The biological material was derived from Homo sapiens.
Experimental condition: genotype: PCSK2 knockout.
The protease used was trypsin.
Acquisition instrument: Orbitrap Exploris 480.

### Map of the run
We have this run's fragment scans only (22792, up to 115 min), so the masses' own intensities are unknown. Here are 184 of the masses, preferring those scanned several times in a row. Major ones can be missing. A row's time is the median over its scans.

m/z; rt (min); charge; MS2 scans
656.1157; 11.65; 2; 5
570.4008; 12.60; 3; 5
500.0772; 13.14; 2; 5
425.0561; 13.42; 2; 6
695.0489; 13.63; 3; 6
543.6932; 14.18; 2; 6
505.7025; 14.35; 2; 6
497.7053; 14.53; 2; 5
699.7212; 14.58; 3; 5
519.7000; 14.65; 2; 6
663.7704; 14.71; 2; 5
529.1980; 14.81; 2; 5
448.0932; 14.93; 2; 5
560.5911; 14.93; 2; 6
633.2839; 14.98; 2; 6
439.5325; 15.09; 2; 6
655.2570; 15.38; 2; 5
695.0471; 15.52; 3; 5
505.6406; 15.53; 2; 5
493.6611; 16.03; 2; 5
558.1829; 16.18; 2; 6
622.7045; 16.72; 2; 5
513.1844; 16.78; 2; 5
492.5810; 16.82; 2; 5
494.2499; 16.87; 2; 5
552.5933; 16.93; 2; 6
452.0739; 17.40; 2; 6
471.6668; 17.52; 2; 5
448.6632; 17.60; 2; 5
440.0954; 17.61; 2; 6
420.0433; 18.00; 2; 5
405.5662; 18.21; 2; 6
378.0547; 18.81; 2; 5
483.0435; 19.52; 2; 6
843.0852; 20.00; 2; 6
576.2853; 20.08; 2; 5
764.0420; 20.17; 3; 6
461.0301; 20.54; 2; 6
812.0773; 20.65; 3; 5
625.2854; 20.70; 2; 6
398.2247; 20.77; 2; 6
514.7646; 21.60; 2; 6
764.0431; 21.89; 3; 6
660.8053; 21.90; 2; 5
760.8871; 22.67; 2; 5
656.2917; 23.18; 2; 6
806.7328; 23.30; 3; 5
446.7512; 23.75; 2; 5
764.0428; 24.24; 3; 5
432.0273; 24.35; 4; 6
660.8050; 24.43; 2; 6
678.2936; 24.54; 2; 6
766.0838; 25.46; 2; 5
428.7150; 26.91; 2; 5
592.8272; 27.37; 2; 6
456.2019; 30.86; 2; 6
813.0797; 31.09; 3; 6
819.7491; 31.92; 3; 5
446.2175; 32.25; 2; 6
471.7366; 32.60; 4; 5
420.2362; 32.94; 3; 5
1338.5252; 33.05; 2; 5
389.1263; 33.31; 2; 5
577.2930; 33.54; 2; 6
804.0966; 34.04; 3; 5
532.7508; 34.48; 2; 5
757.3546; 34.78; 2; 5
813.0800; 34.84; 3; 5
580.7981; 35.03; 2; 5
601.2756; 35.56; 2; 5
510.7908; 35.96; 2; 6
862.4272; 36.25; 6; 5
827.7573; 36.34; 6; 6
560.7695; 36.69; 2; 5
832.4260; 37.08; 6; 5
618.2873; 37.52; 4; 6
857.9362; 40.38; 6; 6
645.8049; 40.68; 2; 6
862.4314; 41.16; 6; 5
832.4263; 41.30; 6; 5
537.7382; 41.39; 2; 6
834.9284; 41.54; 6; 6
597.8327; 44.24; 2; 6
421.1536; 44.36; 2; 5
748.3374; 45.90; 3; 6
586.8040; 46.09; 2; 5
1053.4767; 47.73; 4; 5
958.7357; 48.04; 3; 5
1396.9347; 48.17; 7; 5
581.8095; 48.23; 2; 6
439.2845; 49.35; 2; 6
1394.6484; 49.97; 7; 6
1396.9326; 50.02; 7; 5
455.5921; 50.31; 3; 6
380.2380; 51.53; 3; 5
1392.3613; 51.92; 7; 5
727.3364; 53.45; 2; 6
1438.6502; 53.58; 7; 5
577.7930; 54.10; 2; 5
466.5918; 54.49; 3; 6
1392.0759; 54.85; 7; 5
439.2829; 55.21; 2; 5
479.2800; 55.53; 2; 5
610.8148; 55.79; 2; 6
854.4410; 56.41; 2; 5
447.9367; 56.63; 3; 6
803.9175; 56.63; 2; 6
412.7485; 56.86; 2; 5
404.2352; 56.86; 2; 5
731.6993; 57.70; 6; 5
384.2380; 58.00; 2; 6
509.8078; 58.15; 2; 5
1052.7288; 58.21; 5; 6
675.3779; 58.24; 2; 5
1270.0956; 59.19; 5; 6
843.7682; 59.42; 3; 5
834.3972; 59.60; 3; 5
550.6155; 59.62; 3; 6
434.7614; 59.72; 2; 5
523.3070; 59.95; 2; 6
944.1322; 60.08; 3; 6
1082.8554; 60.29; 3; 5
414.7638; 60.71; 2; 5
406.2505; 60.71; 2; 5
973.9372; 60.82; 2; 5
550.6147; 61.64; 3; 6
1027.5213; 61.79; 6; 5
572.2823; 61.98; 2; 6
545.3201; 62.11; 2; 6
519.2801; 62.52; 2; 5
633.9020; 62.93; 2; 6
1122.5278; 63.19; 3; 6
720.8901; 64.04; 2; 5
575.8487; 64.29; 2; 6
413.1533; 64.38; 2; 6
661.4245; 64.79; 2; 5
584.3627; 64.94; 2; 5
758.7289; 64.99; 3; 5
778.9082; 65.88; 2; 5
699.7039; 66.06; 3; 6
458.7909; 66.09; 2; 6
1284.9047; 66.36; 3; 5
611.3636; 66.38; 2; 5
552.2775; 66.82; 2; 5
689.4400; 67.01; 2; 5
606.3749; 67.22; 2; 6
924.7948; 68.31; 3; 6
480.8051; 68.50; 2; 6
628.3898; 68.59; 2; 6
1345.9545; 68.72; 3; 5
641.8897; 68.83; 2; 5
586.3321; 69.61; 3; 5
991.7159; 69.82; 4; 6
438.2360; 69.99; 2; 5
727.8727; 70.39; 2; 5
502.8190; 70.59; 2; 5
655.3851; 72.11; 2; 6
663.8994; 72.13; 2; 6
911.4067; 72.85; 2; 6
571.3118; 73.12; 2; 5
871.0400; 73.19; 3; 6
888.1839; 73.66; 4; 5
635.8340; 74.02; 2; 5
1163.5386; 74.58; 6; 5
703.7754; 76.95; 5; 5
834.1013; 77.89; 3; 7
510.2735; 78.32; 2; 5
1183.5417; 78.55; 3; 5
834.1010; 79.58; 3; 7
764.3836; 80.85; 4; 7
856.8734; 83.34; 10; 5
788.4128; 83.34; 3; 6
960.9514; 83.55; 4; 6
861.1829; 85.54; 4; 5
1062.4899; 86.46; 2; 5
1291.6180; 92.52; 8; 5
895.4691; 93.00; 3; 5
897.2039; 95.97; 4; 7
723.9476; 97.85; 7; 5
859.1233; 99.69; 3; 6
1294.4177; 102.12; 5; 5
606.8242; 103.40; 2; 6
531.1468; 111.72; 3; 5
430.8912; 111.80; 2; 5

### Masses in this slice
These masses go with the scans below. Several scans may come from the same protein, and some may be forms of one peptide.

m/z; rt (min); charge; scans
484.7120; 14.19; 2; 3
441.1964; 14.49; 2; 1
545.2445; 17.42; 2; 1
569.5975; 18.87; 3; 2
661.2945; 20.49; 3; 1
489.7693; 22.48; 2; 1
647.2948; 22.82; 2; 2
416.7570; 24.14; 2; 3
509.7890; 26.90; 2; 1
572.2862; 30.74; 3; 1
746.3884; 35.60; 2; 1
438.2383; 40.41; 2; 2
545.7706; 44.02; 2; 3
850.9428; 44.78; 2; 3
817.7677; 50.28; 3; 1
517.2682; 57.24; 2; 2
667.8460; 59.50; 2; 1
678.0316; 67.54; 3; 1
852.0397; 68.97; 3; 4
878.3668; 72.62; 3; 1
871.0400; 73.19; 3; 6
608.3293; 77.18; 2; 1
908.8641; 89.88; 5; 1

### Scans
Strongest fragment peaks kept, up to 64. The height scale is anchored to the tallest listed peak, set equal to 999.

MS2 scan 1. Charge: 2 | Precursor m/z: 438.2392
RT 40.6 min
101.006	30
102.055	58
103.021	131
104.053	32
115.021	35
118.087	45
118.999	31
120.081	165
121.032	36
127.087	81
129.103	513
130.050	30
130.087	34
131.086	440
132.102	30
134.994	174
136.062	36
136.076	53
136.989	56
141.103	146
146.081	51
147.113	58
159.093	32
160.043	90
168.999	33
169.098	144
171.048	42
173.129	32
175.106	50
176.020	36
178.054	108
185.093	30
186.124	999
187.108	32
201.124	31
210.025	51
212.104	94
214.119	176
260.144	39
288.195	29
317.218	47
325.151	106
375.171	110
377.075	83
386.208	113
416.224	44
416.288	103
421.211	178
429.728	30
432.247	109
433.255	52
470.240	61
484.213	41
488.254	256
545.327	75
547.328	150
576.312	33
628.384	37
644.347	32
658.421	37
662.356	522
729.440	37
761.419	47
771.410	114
Ranked matches:
1. NVDMKIGV - high
Fragment ions:
immonium M 104.053
y1 118.087
y2 175.106
a2 186.124
b2 214.119
y3 288.195
DMK internal 375.171
y4 416.288
parent-NH3++ 429.728
DMKI internal 488.254
y5 547.328
y6-H2O 644.347
y6 662.356
y7 761.419

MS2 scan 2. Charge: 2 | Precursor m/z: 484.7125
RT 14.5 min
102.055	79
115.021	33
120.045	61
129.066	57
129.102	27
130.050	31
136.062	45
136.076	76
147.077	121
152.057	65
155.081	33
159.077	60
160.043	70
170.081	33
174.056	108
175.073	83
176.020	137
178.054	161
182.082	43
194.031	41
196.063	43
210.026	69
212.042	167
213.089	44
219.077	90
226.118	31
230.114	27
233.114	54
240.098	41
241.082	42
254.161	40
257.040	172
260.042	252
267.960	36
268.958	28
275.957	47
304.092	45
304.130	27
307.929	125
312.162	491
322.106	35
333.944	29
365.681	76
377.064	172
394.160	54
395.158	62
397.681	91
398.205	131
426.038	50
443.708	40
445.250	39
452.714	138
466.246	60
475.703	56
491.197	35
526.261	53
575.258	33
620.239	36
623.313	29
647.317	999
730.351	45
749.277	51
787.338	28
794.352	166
Ranked matches:
1. SSM(ox)PRPDY - fairly high
Fragment ions:
immonium Y 136.076
a2 147.077
b2 175.073
y1 182.082
b3-H2O 304.092
b3 322.106
y6-CH4SO++ 365.681
y3 394.160
y6++ 397.681
parent-CH4SO++ 452.714
parent-H2O++ 475.703
b5 575.258
y5 647.317
y6-CH4SO 730.351
b7 787.338
y6 794.352

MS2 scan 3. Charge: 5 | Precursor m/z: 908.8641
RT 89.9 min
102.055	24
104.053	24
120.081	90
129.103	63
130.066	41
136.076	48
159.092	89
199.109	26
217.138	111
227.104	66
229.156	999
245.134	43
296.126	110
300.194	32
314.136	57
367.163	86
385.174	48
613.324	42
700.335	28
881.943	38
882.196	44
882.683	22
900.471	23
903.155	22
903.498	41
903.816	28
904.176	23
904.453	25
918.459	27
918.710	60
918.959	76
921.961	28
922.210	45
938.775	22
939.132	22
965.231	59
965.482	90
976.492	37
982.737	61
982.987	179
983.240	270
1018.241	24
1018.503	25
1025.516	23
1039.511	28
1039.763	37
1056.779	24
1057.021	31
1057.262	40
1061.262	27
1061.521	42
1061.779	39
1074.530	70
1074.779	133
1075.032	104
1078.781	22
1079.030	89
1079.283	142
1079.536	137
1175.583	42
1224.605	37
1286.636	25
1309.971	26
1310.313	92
Ranked matches: none found

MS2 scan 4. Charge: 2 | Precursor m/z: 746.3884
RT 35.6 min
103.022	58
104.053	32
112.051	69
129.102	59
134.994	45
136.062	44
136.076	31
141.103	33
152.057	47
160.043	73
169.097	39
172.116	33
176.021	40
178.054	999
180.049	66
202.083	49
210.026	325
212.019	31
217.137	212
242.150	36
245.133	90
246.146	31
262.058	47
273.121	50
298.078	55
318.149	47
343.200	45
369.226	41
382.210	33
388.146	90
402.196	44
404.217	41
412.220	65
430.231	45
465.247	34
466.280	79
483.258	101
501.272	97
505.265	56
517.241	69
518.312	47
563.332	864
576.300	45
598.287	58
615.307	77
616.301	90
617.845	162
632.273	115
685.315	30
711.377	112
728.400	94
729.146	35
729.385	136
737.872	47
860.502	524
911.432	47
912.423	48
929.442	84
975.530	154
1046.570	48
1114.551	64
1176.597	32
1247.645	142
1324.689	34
Ranked matches:
1. MISNADPSIPPPPR - high
Fragment ions:
immonium M 104.053
SN internal 202.083
a2 217.137
b2 245.133
SNA internal 273.121
y3 369.226
SNAD internal 388.146
y4 466.280
b5 517.241
y5 563.332
b6 632.273
parent-NH3++ 737.872
y8 860.502
b9-H2O 911.432
b9-NH3 912.423
b9 929.442
y9 975.530
y10 1046.570
y12 1247.645

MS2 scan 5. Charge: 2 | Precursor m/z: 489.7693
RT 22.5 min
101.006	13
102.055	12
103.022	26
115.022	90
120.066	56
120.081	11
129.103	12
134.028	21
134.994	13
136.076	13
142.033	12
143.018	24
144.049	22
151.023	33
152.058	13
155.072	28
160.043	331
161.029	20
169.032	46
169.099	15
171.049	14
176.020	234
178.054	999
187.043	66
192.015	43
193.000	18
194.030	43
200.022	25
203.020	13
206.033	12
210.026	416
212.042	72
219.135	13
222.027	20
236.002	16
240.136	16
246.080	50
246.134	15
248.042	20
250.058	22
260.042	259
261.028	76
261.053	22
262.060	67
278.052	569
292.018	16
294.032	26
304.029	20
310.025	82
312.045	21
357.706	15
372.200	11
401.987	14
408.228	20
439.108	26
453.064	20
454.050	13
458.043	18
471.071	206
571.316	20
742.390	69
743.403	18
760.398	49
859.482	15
Ranked matches:
1. APAPAPPGTVT - medium
Fragment ions:
y1-H2O 102.055
y1 120.066
b2 169.099
y2 219.135
b3 240.136
b5 408.228
y6 571.316
b9-H2O 742.390
b9 760.398
b10 859.482

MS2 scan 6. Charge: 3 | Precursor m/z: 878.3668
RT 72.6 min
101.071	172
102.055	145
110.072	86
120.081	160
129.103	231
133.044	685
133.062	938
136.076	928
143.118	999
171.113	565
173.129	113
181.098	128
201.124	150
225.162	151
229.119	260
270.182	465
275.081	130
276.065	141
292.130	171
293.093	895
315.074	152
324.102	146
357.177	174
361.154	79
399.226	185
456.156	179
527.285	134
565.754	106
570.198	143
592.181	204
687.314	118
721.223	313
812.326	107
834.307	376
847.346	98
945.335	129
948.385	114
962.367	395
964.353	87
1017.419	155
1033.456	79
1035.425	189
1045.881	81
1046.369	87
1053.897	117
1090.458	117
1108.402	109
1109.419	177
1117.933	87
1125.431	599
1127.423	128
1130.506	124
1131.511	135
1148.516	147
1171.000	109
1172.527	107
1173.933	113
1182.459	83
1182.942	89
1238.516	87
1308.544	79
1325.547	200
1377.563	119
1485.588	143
Ranked matches:
1. GIVEQC(cam)C(cam)TSIC(cam)SLYQLENYC(cam)N + a sodium ion in place of a proton (+21.982 Da) (site open) - fairly high
Fragment ions:
immonium Q 101.071
immonium E 102.055
immonium C(cam) 133.044
y1 133.062
immonium Y 136.076
a2 143.118
b2 171.113
SI-CO internal 173.129
SI internal 201.124
VE internal 229.119
b3 270.182
y2-H2O 275.081
y2-NH3 276.065
YQ internal 292.130
y2 293.093
YC(cam) internal 324.102
VEQ internal 357.177
SIC(cam) internal 361.154
b4 399.226
y3 456.156
b5 527.285
y4 570.198
b6 687.314
y5 721.223
y6 834.307
b7 847.346
y7-NH3 945.335
b8 948.385
y7 962.367
b9-H2O 1017.419
b9 1035.425
y8-NH3 1108.402
y8 1125.431
b10-H2O 1130.506
b10-H2O 13C 1131.511
b10 1148.516
y9 1238.516
b11 1308.544
y10 1325.547
b12-H2O 1377.563
y11 1485.588

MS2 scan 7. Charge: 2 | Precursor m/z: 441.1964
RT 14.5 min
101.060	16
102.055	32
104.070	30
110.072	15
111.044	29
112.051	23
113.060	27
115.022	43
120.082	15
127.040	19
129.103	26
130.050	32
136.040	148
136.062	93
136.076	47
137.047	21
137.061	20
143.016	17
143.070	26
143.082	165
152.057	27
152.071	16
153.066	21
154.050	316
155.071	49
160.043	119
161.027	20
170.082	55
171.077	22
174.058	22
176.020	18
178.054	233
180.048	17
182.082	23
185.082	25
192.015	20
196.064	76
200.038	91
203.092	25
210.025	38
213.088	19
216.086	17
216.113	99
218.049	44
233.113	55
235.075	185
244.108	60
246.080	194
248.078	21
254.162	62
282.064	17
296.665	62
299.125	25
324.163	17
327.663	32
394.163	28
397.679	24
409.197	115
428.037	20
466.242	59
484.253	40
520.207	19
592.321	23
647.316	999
Relative to scan 2, the neutral mass is about 87.03 Da lighter. The peaks in common include that scan's y1, y3, y5 and y6++. Moved by the same mass: scan 2's b3 to 235.075 (b2 here).
Ranked matches:
1. SM(ox)PRPDY - fairly high
Fragment ions:
immonium Y 136.076
b2-CH4SO 171.077
y1 182.082
b2 235.075
y5++ 324.163
y3 394.163
y6++ 397.679
parent-CH4SO++ 409.197
PRPD internal 466.242
y5 647.316

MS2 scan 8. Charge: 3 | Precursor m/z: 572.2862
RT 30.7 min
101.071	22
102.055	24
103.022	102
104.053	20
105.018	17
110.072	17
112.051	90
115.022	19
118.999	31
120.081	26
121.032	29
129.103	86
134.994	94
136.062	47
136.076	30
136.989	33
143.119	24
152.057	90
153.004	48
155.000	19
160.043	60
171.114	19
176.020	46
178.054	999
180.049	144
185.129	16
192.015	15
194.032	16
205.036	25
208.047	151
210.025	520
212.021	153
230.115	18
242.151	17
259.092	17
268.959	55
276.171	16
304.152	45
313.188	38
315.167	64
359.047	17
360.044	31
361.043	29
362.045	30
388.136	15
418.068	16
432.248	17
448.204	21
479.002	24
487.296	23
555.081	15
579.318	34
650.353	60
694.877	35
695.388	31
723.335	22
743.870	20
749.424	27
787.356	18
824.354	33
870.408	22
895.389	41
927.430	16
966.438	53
Ranked matches:
1. GSHLDQGEAAVAFKPTS - fairly high
Fragment ions:
immonium Q 101.071
immonium E 102.055
immonium H 110.072
immonium F 120.081
y3 304.152
y4 432.248
b9++ 448.204
y5 579.318
y6 650.353
y7 749.424
b8 824.354
b9 895.389
b10 966.438

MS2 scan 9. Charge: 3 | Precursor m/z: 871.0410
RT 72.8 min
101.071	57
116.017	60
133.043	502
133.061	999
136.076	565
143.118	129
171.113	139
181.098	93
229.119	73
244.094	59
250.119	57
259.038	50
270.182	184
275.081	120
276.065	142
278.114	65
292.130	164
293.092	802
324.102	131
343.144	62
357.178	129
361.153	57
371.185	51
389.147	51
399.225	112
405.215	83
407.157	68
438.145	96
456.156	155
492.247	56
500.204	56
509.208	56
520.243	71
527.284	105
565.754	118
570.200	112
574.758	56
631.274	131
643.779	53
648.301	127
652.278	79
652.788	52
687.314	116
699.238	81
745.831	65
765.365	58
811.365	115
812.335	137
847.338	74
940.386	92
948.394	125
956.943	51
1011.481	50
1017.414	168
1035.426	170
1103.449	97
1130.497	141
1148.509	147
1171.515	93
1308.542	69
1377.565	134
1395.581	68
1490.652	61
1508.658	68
Against scan 6, the neutral mass is about 21.98 Da lighter. The peaks in common include that scan's b8, b9, b10, b11, y1, y2, y3 and y4. Moved by the same mass: scan 6's y5 to 699.238, y7 to 940.386, y8 to 1103.449.
Ranked matches:
1. GIVEQC(cam)C(cam)TSIC(cam)SLYQLENYC(cam)N - high
Fragment ions:
immonium Q 101.071
immonium C(cam) 133.043
y1 133.061
immonium Y 136.076
a2 143.118
b2 171.113
VE internal 229.119
EN internal 244.094
NY-CO internal 250.119
b3 270.182
y2-H2O 275.081
y2-NH3 276.065
NY internal 278.114
YQ internal 292.130
y2 293.092
YC(cam) internal 324.102
SIC(cam)-H2O internal 343.144
VEQ internal 357.178
SIC(cam) internal 361.153
ENY-H2O internal 389.147
b4 399.225
LYQ internal 405.215
ENY internal 407.157
y3-H2O 438.145
y3 456.156
SLYQ internal 492.247
LENY internal 520.243
b5 527.284
y4 570.200
b6 687.314
y5 699.238
y7 940.386
b8 948.394
b9-H2O 1017.414
b9 1035.426
y8 1103.449
b10-H2O 1130.497
b10 1148.509
b11 1308.542
b12-H2O 1377.565
b12 1395.581
b13-H2O 1490.652
b13 1508.658

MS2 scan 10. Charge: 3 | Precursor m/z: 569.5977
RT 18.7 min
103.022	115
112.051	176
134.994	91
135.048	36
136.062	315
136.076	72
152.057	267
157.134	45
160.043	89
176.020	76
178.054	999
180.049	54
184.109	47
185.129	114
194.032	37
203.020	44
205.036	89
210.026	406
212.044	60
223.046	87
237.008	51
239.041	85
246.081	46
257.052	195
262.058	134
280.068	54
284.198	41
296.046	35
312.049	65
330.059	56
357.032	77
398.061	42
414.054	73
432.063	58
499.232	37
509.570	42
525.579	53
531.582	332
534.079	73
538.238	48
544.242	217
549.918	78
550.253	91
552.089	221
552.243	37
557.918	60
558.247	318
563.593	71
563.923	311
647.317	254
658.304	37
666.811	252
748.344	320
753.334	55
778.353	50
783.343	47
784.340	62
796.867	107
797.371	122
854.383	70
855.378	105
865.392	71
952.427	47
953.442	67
Ranked matches:
1. NPYSRHSSMPRPDY - high
Fragment ions:
immonium Y 136.076
a2 184.109
y12+++ 499.232
y13+++ 531.582
parent-H2O+++ 563.593
parent-NH3+++ 563.923
y5 647.317
y11-NH3++ 658.304
y11++ 666.811
y12++ 748.344
y6 778.353
y13++ 796.867
y13++ 13C 797.371
y7 865.392
y8 952.427

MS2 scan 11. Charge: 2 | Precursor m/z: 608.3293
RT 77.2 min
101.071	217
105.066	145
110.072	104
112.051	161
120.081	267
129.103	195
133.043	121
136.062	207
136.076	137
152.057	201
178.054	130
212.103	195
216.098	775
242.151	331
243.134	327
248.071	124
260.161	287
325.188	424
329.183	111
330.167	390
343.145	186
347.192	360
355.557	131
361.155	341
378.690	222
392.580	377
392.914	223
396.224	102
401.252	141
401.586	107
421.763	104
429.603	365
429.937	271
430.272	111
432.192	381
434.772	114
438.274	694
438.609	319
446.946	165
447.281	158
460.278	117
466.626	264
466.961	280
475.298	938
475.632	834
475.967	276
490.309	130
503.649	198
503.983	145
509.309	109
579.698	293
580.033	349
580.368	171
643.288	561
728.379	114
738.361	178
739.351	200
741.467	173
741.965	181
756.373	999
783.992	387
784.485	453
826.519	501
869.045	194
Ranked matches:
1. C(cam)SLAPNIISQL - high
Fragment ions:
immonium Q 101.071
a1 133.043
y2-H2O 242.151
y2-NH3 243.134
b2 248.071
y2 260.161
PNI internal 325.188
y3-H2O 329.183
y3-NH3 330.167
b3-H2O 343.145
y3 347.192
b3 361.155
LAPN internal 396.224
b4 432.192
PNII internal 438.274
y4 460.278
b6 643.288
a7 728.379
b7-H2O 738.361
b7-NH3 739.351
b7 756.373

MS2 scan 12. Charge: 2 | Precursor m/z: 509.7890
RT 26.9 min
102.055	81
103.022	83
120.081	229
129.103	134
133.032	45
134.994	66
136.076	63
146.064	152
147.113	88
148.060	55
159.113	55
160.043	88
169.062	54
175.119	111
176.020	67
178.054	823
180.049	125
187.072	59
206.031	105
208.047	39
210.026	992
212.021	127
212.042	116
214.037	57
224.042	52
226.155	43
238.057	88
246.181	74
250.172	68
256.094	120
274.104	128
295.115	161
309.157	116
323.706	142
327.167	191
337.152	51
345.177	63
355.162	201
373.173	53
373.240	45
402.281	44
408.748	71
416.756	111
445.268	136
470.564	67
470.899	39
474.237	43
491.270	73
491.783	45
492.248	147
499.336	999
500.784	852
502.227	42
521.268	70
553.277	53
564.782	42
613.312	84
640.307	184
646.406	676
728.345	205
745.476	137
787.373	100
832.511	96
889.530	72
Ranked matches:
1. EGSVFPKVR - high
Fragment ions:
a1 102.055
immonium F 120.081
b2-H2O 169.062
y1 175.119
b2 187.072
PK internal 226.155
y4++ 250.172
b3-H2O 256.094
b3 274.104
y5++ 323.706
a4 345.177
b4-H2O 355.162
b4 373.173
y6++ 373.240
y3 402.281
y7++ 416.756
y8++ 445.268
y4 499.336
parent-H2O++ 500.784
b5-H2O 502.227
y5 646.406
y6 745.476
y7 832.511
y8 889.530

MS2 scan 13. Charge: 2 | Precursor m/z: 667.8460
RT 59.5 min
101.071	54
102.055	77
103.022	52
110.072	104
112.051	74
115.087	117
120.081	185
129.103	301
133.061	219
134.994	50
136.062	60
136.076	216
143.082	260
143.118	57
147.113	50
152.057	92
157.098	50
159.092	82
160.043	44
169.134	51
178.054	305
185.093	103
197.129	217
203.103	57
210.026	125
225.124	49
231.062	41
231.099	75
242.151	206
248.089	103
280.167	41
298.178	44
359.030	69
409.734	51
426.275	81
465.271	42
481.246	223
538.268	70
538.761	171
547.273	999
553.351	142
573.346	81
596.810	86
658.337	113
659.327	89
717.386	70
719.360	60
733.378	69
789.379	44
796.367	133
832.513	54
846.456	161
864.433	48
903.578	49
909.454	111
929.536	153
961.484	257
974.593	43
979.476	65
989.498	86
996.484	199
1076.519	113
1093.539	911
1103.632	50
Ranked matches:
1. AAVPSIKFC(cam)LDN - high
Fragment ions:
a2 115.087
immonium F 120.081
y1 133.061
b2 143.082
PS-CO internal 157.098
VP-CO internal 169.134
PS internal 185.093
VP internal 197.129
y2-NH3 231.062
b3 242.151
y2 248.089
PSI-H2O internal 280.167
PSI internal 298.178
PSIK internal 426.275
y9-H2O++ 538.268
y9-NH3++ 538.761
y9++ 547.273
y10++ 596.810
parent-NH3++ 659.327
PSIKFC(cam) internal 733.378
y6 796.367
y7 909.454
y8 996.484
y9-NH3 1076.519
y9 1093.539

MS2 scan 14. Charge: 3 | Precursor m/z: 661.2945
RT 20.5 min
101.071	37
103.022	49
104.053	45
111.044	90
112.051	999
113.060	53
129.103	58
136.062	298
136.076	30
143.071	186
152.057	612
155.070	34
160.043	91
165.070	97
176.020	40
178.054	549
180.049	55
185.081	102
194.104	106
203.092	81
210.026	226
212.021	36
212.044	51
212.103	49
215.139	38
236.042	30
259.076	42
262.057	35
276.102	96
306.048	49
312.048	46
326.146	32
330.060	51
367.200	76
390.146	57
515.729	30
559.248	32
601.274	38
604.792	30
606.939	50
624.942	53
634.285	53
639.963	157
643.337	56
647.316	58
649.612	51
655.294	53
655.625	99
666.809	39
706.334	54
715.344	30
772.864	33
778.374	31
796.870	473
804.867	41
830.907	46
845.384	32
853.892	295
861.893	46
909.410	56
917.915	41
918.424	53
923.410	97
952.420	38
Relative to scan 10, this peptide measures about 275.09 Da heavier. The peaks in common include scan 10's y5, y8, y11++ and y13++.
Ranked matches:
1. M(ox)QNPYSRHSSMPRPDY - fairly high
Fragment ions:
immonium Q 101.071
immonium M 104.053
immonium Y 136.076
b2-CH4SO 212.103
b2-NH3 259.076
b2 276.102
b3-CH4SO 326.146
b3 390.146
b8++ 515.729
b9++ 559.248
parent-CH4SO+++ 639.963
y5 647.316
parent-H2O+++ 655.294
parent-NH3+++ 655.625
y11++ 666.809
y13++ 796.870
y14-NH3++ 845.384
y14++ 853.892
y15-NH3++ 909.410
y15++ 917.915
y15++ 13C 918.424
y8 952.420

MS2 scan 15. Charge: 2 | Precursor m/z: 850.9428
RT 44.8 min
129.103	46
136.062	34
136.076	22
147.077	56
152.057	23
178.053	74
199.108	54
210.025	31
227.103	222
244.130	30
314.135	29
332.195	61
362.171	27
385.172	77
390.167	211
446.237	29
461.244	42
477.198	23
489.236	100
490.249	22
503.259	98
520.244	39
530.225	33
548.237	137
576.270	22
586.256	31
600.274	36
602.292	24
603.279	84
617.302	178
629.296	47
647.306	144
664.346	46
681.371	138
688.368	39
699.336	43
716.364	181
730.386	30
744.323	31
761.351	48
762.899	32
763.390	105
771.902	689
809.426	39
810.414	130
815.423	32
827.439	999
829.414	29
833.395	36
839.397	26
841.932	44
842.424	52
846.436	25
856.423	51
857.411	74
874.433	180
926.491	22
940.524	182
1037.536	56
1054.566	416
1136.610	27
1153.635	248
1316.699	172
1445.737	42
Ranked matches:
1. ASPEYVNLPINGNGKQ - high
Fragment ions:
immonium Y 136.076
y1 147.077
PE-CO internal 199.108
PE internal 227.103
SPE internal 314.135
y3 332.195
b4 385.172
PEY internal 390.167
y4 446.237
SPEY internal 477.198
PEYV internal 489.236
y5 503.259
a5 520.244
b5-H2O 530.225
b5 548.237
y6-NH3 600.274
PEYVN internal 603.279
y6 617.302
b6-H2O 629.296
b6 647.306
PEYVNL internal 716.364
y7 730.386
b7-NH3 744.323
b7 761.351
y14-H2O++ 762.899
y14-NH3++ 763.390
y14++ 771.902
y8-NH3 810.414
y15++ 815.423
y8 827.439
parent-H2O++ 841.932
parent-NH3++ 842.424
a8 846.436
b8-H2O 856.423
b8-NH3 857.411
b8 874.433
y9 940.524
y10-NH3 1037.536
y10 1054.566
y11-NH3 1136.610
y11 1153.635
y12 1316.699
y13 1445.737

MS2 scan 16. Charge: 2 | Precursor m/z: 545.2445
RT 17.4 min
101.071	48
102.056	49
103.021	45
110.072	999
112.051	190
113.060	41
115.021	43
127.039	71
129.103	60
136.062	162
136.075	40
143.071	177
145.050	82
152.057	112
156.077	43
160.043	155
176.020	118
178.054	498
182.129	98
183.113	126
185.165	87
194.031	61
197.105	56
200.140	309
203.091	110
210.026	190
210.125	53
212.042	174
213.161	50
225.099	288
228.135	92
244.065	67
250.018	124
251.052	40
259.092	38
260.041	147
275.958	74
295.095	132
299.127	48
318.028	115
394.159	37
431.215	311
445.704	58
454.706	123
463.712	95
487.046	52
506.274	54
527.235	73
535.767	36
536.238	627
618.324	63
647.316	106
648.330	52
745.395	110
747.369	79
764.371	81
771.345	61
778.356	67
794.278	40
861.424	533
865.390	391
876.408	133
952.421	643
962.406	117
Relative to scan 10, the neutral mass is about 617.30 Da lighter. Shared peaks include scan 10's y5, y6, y7 and y8.
Ranked matches:
1. HSSMPRPDY - high
Fragment ions:
immonium H 110.072
immonium Y 136.075
a2 197.105
b2 225.099
y3 394.159
b8-H2O++ 445.704
b8++ 454.706
parent-H2O++ 536.238
y5 647.316
y6 778.356
y7 865.390
y8 952.421

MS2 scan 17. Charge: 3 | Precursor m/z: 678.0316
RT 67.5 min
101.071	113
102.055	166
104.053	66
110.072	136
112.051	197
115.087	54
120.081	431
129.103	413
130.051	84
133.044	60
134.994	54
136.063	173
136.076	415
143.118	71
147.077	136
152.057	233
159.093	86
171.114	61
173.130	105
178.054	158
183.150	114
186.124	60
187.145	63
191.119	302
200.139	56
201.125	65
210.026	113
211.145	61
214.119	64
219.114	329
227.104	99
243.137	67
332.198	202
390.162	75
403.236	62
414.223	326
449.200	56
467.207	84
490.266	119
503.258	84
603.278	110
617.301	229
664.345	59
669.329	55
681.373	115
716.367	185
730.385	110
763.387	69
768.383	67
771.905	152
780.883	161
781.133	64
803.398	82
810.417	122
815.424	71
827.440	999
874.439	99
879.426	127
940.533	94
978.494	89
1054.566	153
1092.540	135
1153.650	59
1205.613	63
Compared with scan 15, the neutral mass is about 331.20 Da heavier. Shared peaks include that scan's y5, y6, y7, y8, y9, y10, y14++ and y15++. Moved by the same mass: that scan's b4 to 716.367 (b7 here), b5 to 879.426 (b8 here), b6 to 978.494 (b9 here), b7 to 1092.540 (b10 here), b8 to 1205.613 (b11 here).
Ranked matches:
1. AFLASPEYVNLPINGNGKQ - high
Fragment ions:
immonium Q 101.071
immonium E 102.055
immonium F 120.081
y1-NH3 130.051
immonium Y 136.076
y1 147.077
LP-CO internal 183.150
GK internal 186.124
a2 191.119
LP internal 211.145
VN internal 214.119
b2 219.114
PE internal 227.104
b3 332.198
b4 403.236
y8++ 414.223
b5 490.266
y5 503.258
PEYVN internal 603.278
y6 617.301
b7 716.367
y7 730.385
y14-NH3++ 763.387
y14++ 771.905
y8-NH3 810.417
y15++ 815.424
y8 827.440
b8 879.426
y9 940.533
b9 978.494
y10 1054.566
b10 1092.540
b11 1205.613

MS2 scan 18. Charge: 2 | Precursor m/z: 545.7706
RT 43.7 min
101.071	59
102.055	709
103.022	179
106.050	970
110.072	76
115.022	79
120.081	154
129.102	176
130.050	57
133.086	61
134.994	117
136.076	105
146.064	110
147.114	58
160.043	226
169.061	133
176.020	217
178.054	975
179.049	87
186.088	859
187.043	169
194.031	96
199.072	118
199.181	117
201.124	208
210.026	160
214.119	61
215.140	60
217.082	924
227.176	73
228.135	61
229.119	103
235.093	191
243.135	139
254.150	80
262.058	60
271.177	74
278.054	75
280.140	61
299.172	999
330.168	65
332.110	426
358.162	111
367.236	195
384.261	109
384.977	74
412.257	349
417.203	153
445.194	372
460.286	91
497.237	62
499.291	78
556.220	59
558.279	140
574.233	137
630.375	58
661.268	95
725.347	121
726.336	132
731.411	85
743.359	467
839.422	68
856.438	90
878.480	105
Ranked matches:
1. ANLISEDIES - high
Fragment ions:
immonium E 102.055
y1 106.050
b2-NH3 169.061
b2 186.088
LI-CO internal 199.181
IS internal 201.124
IE-CO internal 215.140
y2-H2O 217.082
LI internal 227.176
NL internal 228.135
DI internal 229.119
y2 235.093
IE internal 243.135
a3 271.177
b3 299.172
y3-H2O 330.168
SED internal 332.110
EDI internal 358.162
a4 384.261
b4 412.257
y4-H2O 445.194
b5 499.291
y5-H2O 574.233
y6-H2O 661.268
b7-H2O 725.347
b7-NH3 726.336
b7 743.359
b8-NH3 839.422
b8 856.438

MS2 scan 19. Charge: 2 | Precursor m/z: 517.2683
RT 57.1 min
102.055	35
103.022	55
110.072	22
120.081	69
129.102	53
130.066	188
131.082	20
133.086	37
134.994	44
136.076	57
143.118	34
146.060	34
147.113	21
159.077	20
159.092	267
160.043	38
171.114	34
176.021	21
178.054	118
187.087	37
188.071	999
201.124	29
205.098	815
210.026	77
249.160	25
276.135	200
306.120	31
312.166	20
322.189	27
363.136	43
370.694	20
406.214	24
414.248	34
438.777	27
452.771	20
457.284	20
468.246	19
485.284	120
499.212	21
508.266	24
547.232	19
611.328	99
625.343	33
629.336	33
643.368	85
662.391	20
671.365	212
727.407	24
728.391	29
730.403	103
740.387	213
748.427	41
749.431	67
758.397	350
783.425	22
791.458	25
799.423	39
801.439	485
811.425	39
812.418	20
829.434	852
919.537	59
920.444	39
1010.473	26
Ranked matches:
1. SRVAAWSAW - high
Fragment ions:
SA-CO internal 131.082
VA-CO internal 143.118
SA internal 159.077
immonium W 159.092
VA internal 171.114
y1-H2O 187.087
y1 205.098
y2 276.135
b7-H2O++ 370.694
b8-H2O++ 406.214
b4 414.248
b5 485.284
parent-H2O++ 508.266
a6 643.368
b6 671.365
a7 730.403
b7-H2O 740.387
b7 758.397
a8 801.439
b8-H2O 811.425
b8 829.434

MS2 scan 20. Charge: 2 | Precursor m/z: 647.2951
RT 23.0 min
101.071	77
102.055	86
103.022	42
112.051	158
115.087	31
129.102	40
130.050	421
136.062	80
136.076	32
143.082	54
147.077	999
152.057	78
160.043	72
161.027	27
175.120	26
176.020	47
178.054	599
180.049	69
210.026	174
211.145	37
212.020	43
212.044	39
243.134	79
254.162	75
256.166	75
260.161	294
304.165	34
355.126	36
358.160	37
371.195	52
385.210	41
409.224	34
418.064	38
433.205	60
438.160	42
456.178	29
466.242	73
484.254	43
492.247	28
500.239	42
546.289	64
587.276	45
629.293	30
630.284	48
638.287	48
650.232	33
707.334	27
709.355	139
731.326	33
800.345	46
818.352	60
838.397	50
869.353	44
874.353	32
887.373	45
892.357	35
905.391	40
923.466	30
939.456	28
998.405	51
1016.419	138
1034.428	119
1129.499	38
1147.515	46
Ranked matches:
1. AALEDSSGSSELQ - high
Fragment ions:
immonium Q 101.071
immonium E 102.055
a2 115.087
y1-NH3 130.050
b2 143.082
y1 147.077
y2-NH3 243.134
b3 256.166
y2 260.161
LED internal 358.160
y3-H2O 371.195
b4 385.210
b5 500.239
b6 587.276
parent-H2O++ 638.287
y7 707.334
b8 731.326
b9-H2O 800.345
b9 818.352
b10-H2O 887.373
y9-NH3 892.357
b10 905.391
b11-H2O 1016.419
b11 1034.428
b12-H2O 1129.499
b12 1147.515

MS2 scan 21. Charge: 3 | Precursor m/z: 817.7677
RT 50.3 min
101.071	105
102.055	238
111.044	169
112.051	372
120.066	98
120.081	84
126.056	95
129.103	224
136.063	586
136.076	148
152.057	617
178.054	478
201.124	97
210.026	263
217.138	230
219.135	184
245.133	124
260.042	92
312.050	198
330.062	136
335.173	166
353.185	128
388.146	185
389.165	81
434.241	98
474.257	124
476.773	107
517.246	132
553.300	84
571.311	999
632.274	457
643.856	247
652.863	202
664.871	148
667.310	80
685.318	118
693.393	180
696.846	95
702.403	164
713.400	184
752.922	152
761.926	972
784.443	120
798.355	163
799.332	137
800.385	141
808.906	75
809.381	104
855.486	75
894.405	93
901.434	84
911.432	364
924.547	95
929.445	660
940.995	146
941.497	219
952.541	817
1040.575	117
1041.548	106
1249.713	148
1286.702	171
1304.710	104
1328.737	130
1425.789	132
Relative to scan 4, this peptide measures about 959.52 Da heavier. Recurring here: scan 4's b2, b5, b6 and b9. Moved by the same mass: that scan's y3 to 1328.737 (y14 here), y4 to 1425.789 (y15 here).
Ranked matches:
1. MISNADPSIPPPPRAPAPAPPGTVT - fairly high
Fragment ions:
y1-H2O 102.055
y1 120.066
y2-H2O 201.124
a2 217.138
y2 219.135
b2 245.133
PPGT internal 353.185
SNAD internal 388.146
PAPAP internal 434.241
y5 474.257
b5 517.246
y6-H2O 553.300
y6 571.311
b6 632.274
y14++ 664.871
y15++ 713.400
y16-H2O++ 752.922
y16++ 761.926
b8-H2O 798.355
b8-NH3 799.332
b9-H2O 911.432
b9 929.445
b19++ 940.995
b19++ 13C 941.497
y14 1328.737
y15 1425.789

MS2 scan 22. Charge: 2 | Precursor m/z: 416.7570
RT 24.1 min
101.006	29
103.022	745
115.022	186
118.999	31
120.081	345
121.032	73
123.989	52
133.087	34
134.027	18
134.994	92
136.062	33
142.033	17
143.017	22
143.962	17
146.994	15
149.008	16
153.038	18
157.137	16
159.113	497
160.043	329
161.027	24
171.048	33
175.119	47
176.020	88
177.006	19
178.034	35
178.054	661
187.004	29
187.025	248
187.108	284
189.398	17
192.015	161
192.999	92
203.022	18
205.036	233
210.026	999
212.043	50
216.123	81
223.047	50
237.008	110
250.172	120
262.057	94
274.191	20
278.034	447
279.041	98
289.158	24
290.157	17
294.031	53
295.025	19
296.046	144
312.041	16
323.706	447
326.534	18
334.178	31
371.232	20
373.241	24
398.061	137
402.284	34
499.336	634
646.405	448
Relative to scan 12, this peptide measures about 186.06 Da lighter. Recurring here: that scan's y1, y3, y4, y4++, y5, y5++ and y6++. Moved by the same mass: that scan's b4 to 187.108 (b2 here).
Ranked matches:
1. SVFPKVR - high
Fragment ions:
immonium F 120.081
a2 159.113
y1 175.119
b2 187.108
y4++ 250.172
y2 274.191
y5++ 323.706
b3 334.178
y6++ 373.241
y3 402.284
y4 499.336
y5 646.405

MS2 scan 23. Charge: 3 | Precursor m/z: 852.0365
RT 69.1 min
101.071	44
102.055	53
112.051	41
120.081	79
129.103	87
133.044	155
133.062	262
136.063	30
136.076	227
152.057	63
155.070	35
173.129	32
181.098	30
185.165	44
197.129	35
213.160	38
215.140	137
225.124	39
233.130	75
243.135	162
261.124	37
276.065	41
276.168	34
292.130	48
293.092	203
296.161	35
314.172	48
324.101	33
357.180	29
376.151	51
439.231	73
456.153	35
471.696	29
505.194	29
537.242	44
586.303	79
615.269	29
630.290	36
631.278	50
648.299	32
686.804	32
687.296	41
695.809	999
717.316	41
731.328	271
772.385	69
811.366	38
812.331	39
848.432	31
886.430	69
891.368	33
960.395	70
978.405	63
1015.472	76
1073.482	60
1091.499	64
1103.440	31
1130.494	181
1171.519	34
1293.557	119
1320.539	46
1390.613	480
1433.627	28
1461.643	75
Against scan 9, the neutral mass is about 57.01 Da lighter. Recurring here: scan 9's y1, y2, y3 and y8. Moved by the same mass: scan 9's b6 to 630.290 (b5 here), b8 to 891.368 (b7 here), b9 to 978.405 (b8 here), b10 to 1091.499 (b9 here).
Ranked matches:
1. IVEQC(cam)C(cam)TSIC(cam)SLYQLENYC(cam)N - high
Fragment ions:
immonium Q 101.071
immonium E 102.055
immonium C(cam) 133.044
y1 133.062
immonium Y 136.076
a2 185.165
b2 213.160
y2-NH3 276.065
y2 293.092
VEQ internal 357.180
y3 456.153
b5 630.290
y6 812.331
b7 891.368
b8-H2O 960.395
b8 978.405
b9-H2O 1073.482
b9 1091.499
y8 1103.440
b11-H2O 1320.539
b12-H2O 1433.627

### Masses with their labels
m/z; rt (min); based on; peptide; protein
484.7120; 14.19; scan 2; SSM(ox)PRPDY; MUC13
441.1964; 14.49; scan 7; SM(ox)PRPDY; MUC13
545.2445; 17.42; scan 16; HSSMPRPDY; MUC13
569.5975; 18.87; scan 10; NPYSRHSSMPRPDY; MUC13
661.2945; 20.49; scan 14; M(ox)QNPYSRHSSMPRPDY; MUC13
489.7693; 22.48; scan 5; APAPAPPGTVT (uncertain); EPS8, if the peptide is right
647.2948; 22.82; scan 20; AALEDSSGSSELQ; EPS8
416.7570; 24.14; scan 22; SVFPKVR; MUC13
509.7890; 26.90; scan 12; EGSVFPKVR; MUC13
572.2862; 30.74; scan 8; GSHLDQGEAAVAFKPTS; EPS8
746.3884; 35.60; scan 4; MISNADPSIPPPPR; EPS8
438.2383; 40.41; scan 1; NVDMKIGV; CD44
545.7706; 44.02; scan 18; ANLISEDIES; EPS8
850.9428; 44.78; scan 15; ASPEYVNLPINGNGKQ; GSTP1
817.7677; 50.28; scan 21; MISNADPSIPPPPRAPAPAPPGTVT; EPS8
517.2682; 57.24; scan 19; SRVAAWSAW; EPS8
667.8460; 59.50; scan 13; AAVPSIKFC(cam)LDN; PGK1
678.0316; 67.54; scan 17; AFLASPEYVNLPINGNGKQ; GSTP1
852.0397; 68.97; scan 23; IVEQC(cam)C(cam)TSIC(cam)SLYQLENYC(cam)N; INS
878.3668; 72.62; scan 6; GIVEQC(cam)C(cam)TSIC(cam)SLYQLENYC(cam)N and a sodium ion in place of a proton (+21.982 Da), position not fixed by the fragments; INS
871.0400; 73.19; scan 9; GIVEQC(cam)C(cam)TSIC(cam)SLYQLENYC(cam)N; INS
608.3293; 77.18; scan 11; C(cam)SLAPNIISQL; PRDX5
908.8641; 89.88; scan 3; unassigned; -

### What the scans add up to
- Scans 2, 7, 10, 12, 14, 16 and 22: 7 peptides of Mucin-13 (MUC13, Q9H3R2). These scans cover residues 480-488 and 497-512 of its 512 residues.
- Scans 4, 8, 18, 19, 20 and 21: 6 peptides of Epidermal growth factor receptor kinase substrate 8 (EPS8, Q12929). These scans cover residues 173-182, 201-225, 231-239, 501-517 and 782-794 of its 822 residues. Scan 5 may belong here too.
- Scans 6, 9 and 23: 2 peptides of Insulin (INS, P01308). These scans cover residues 90-110 of its 110 residues.
- Scans 15 and 17: 2 peptides of Glutathione S-transferase P (GSTP1, P09211). These scans cover residues 192-210 of its 210 residues.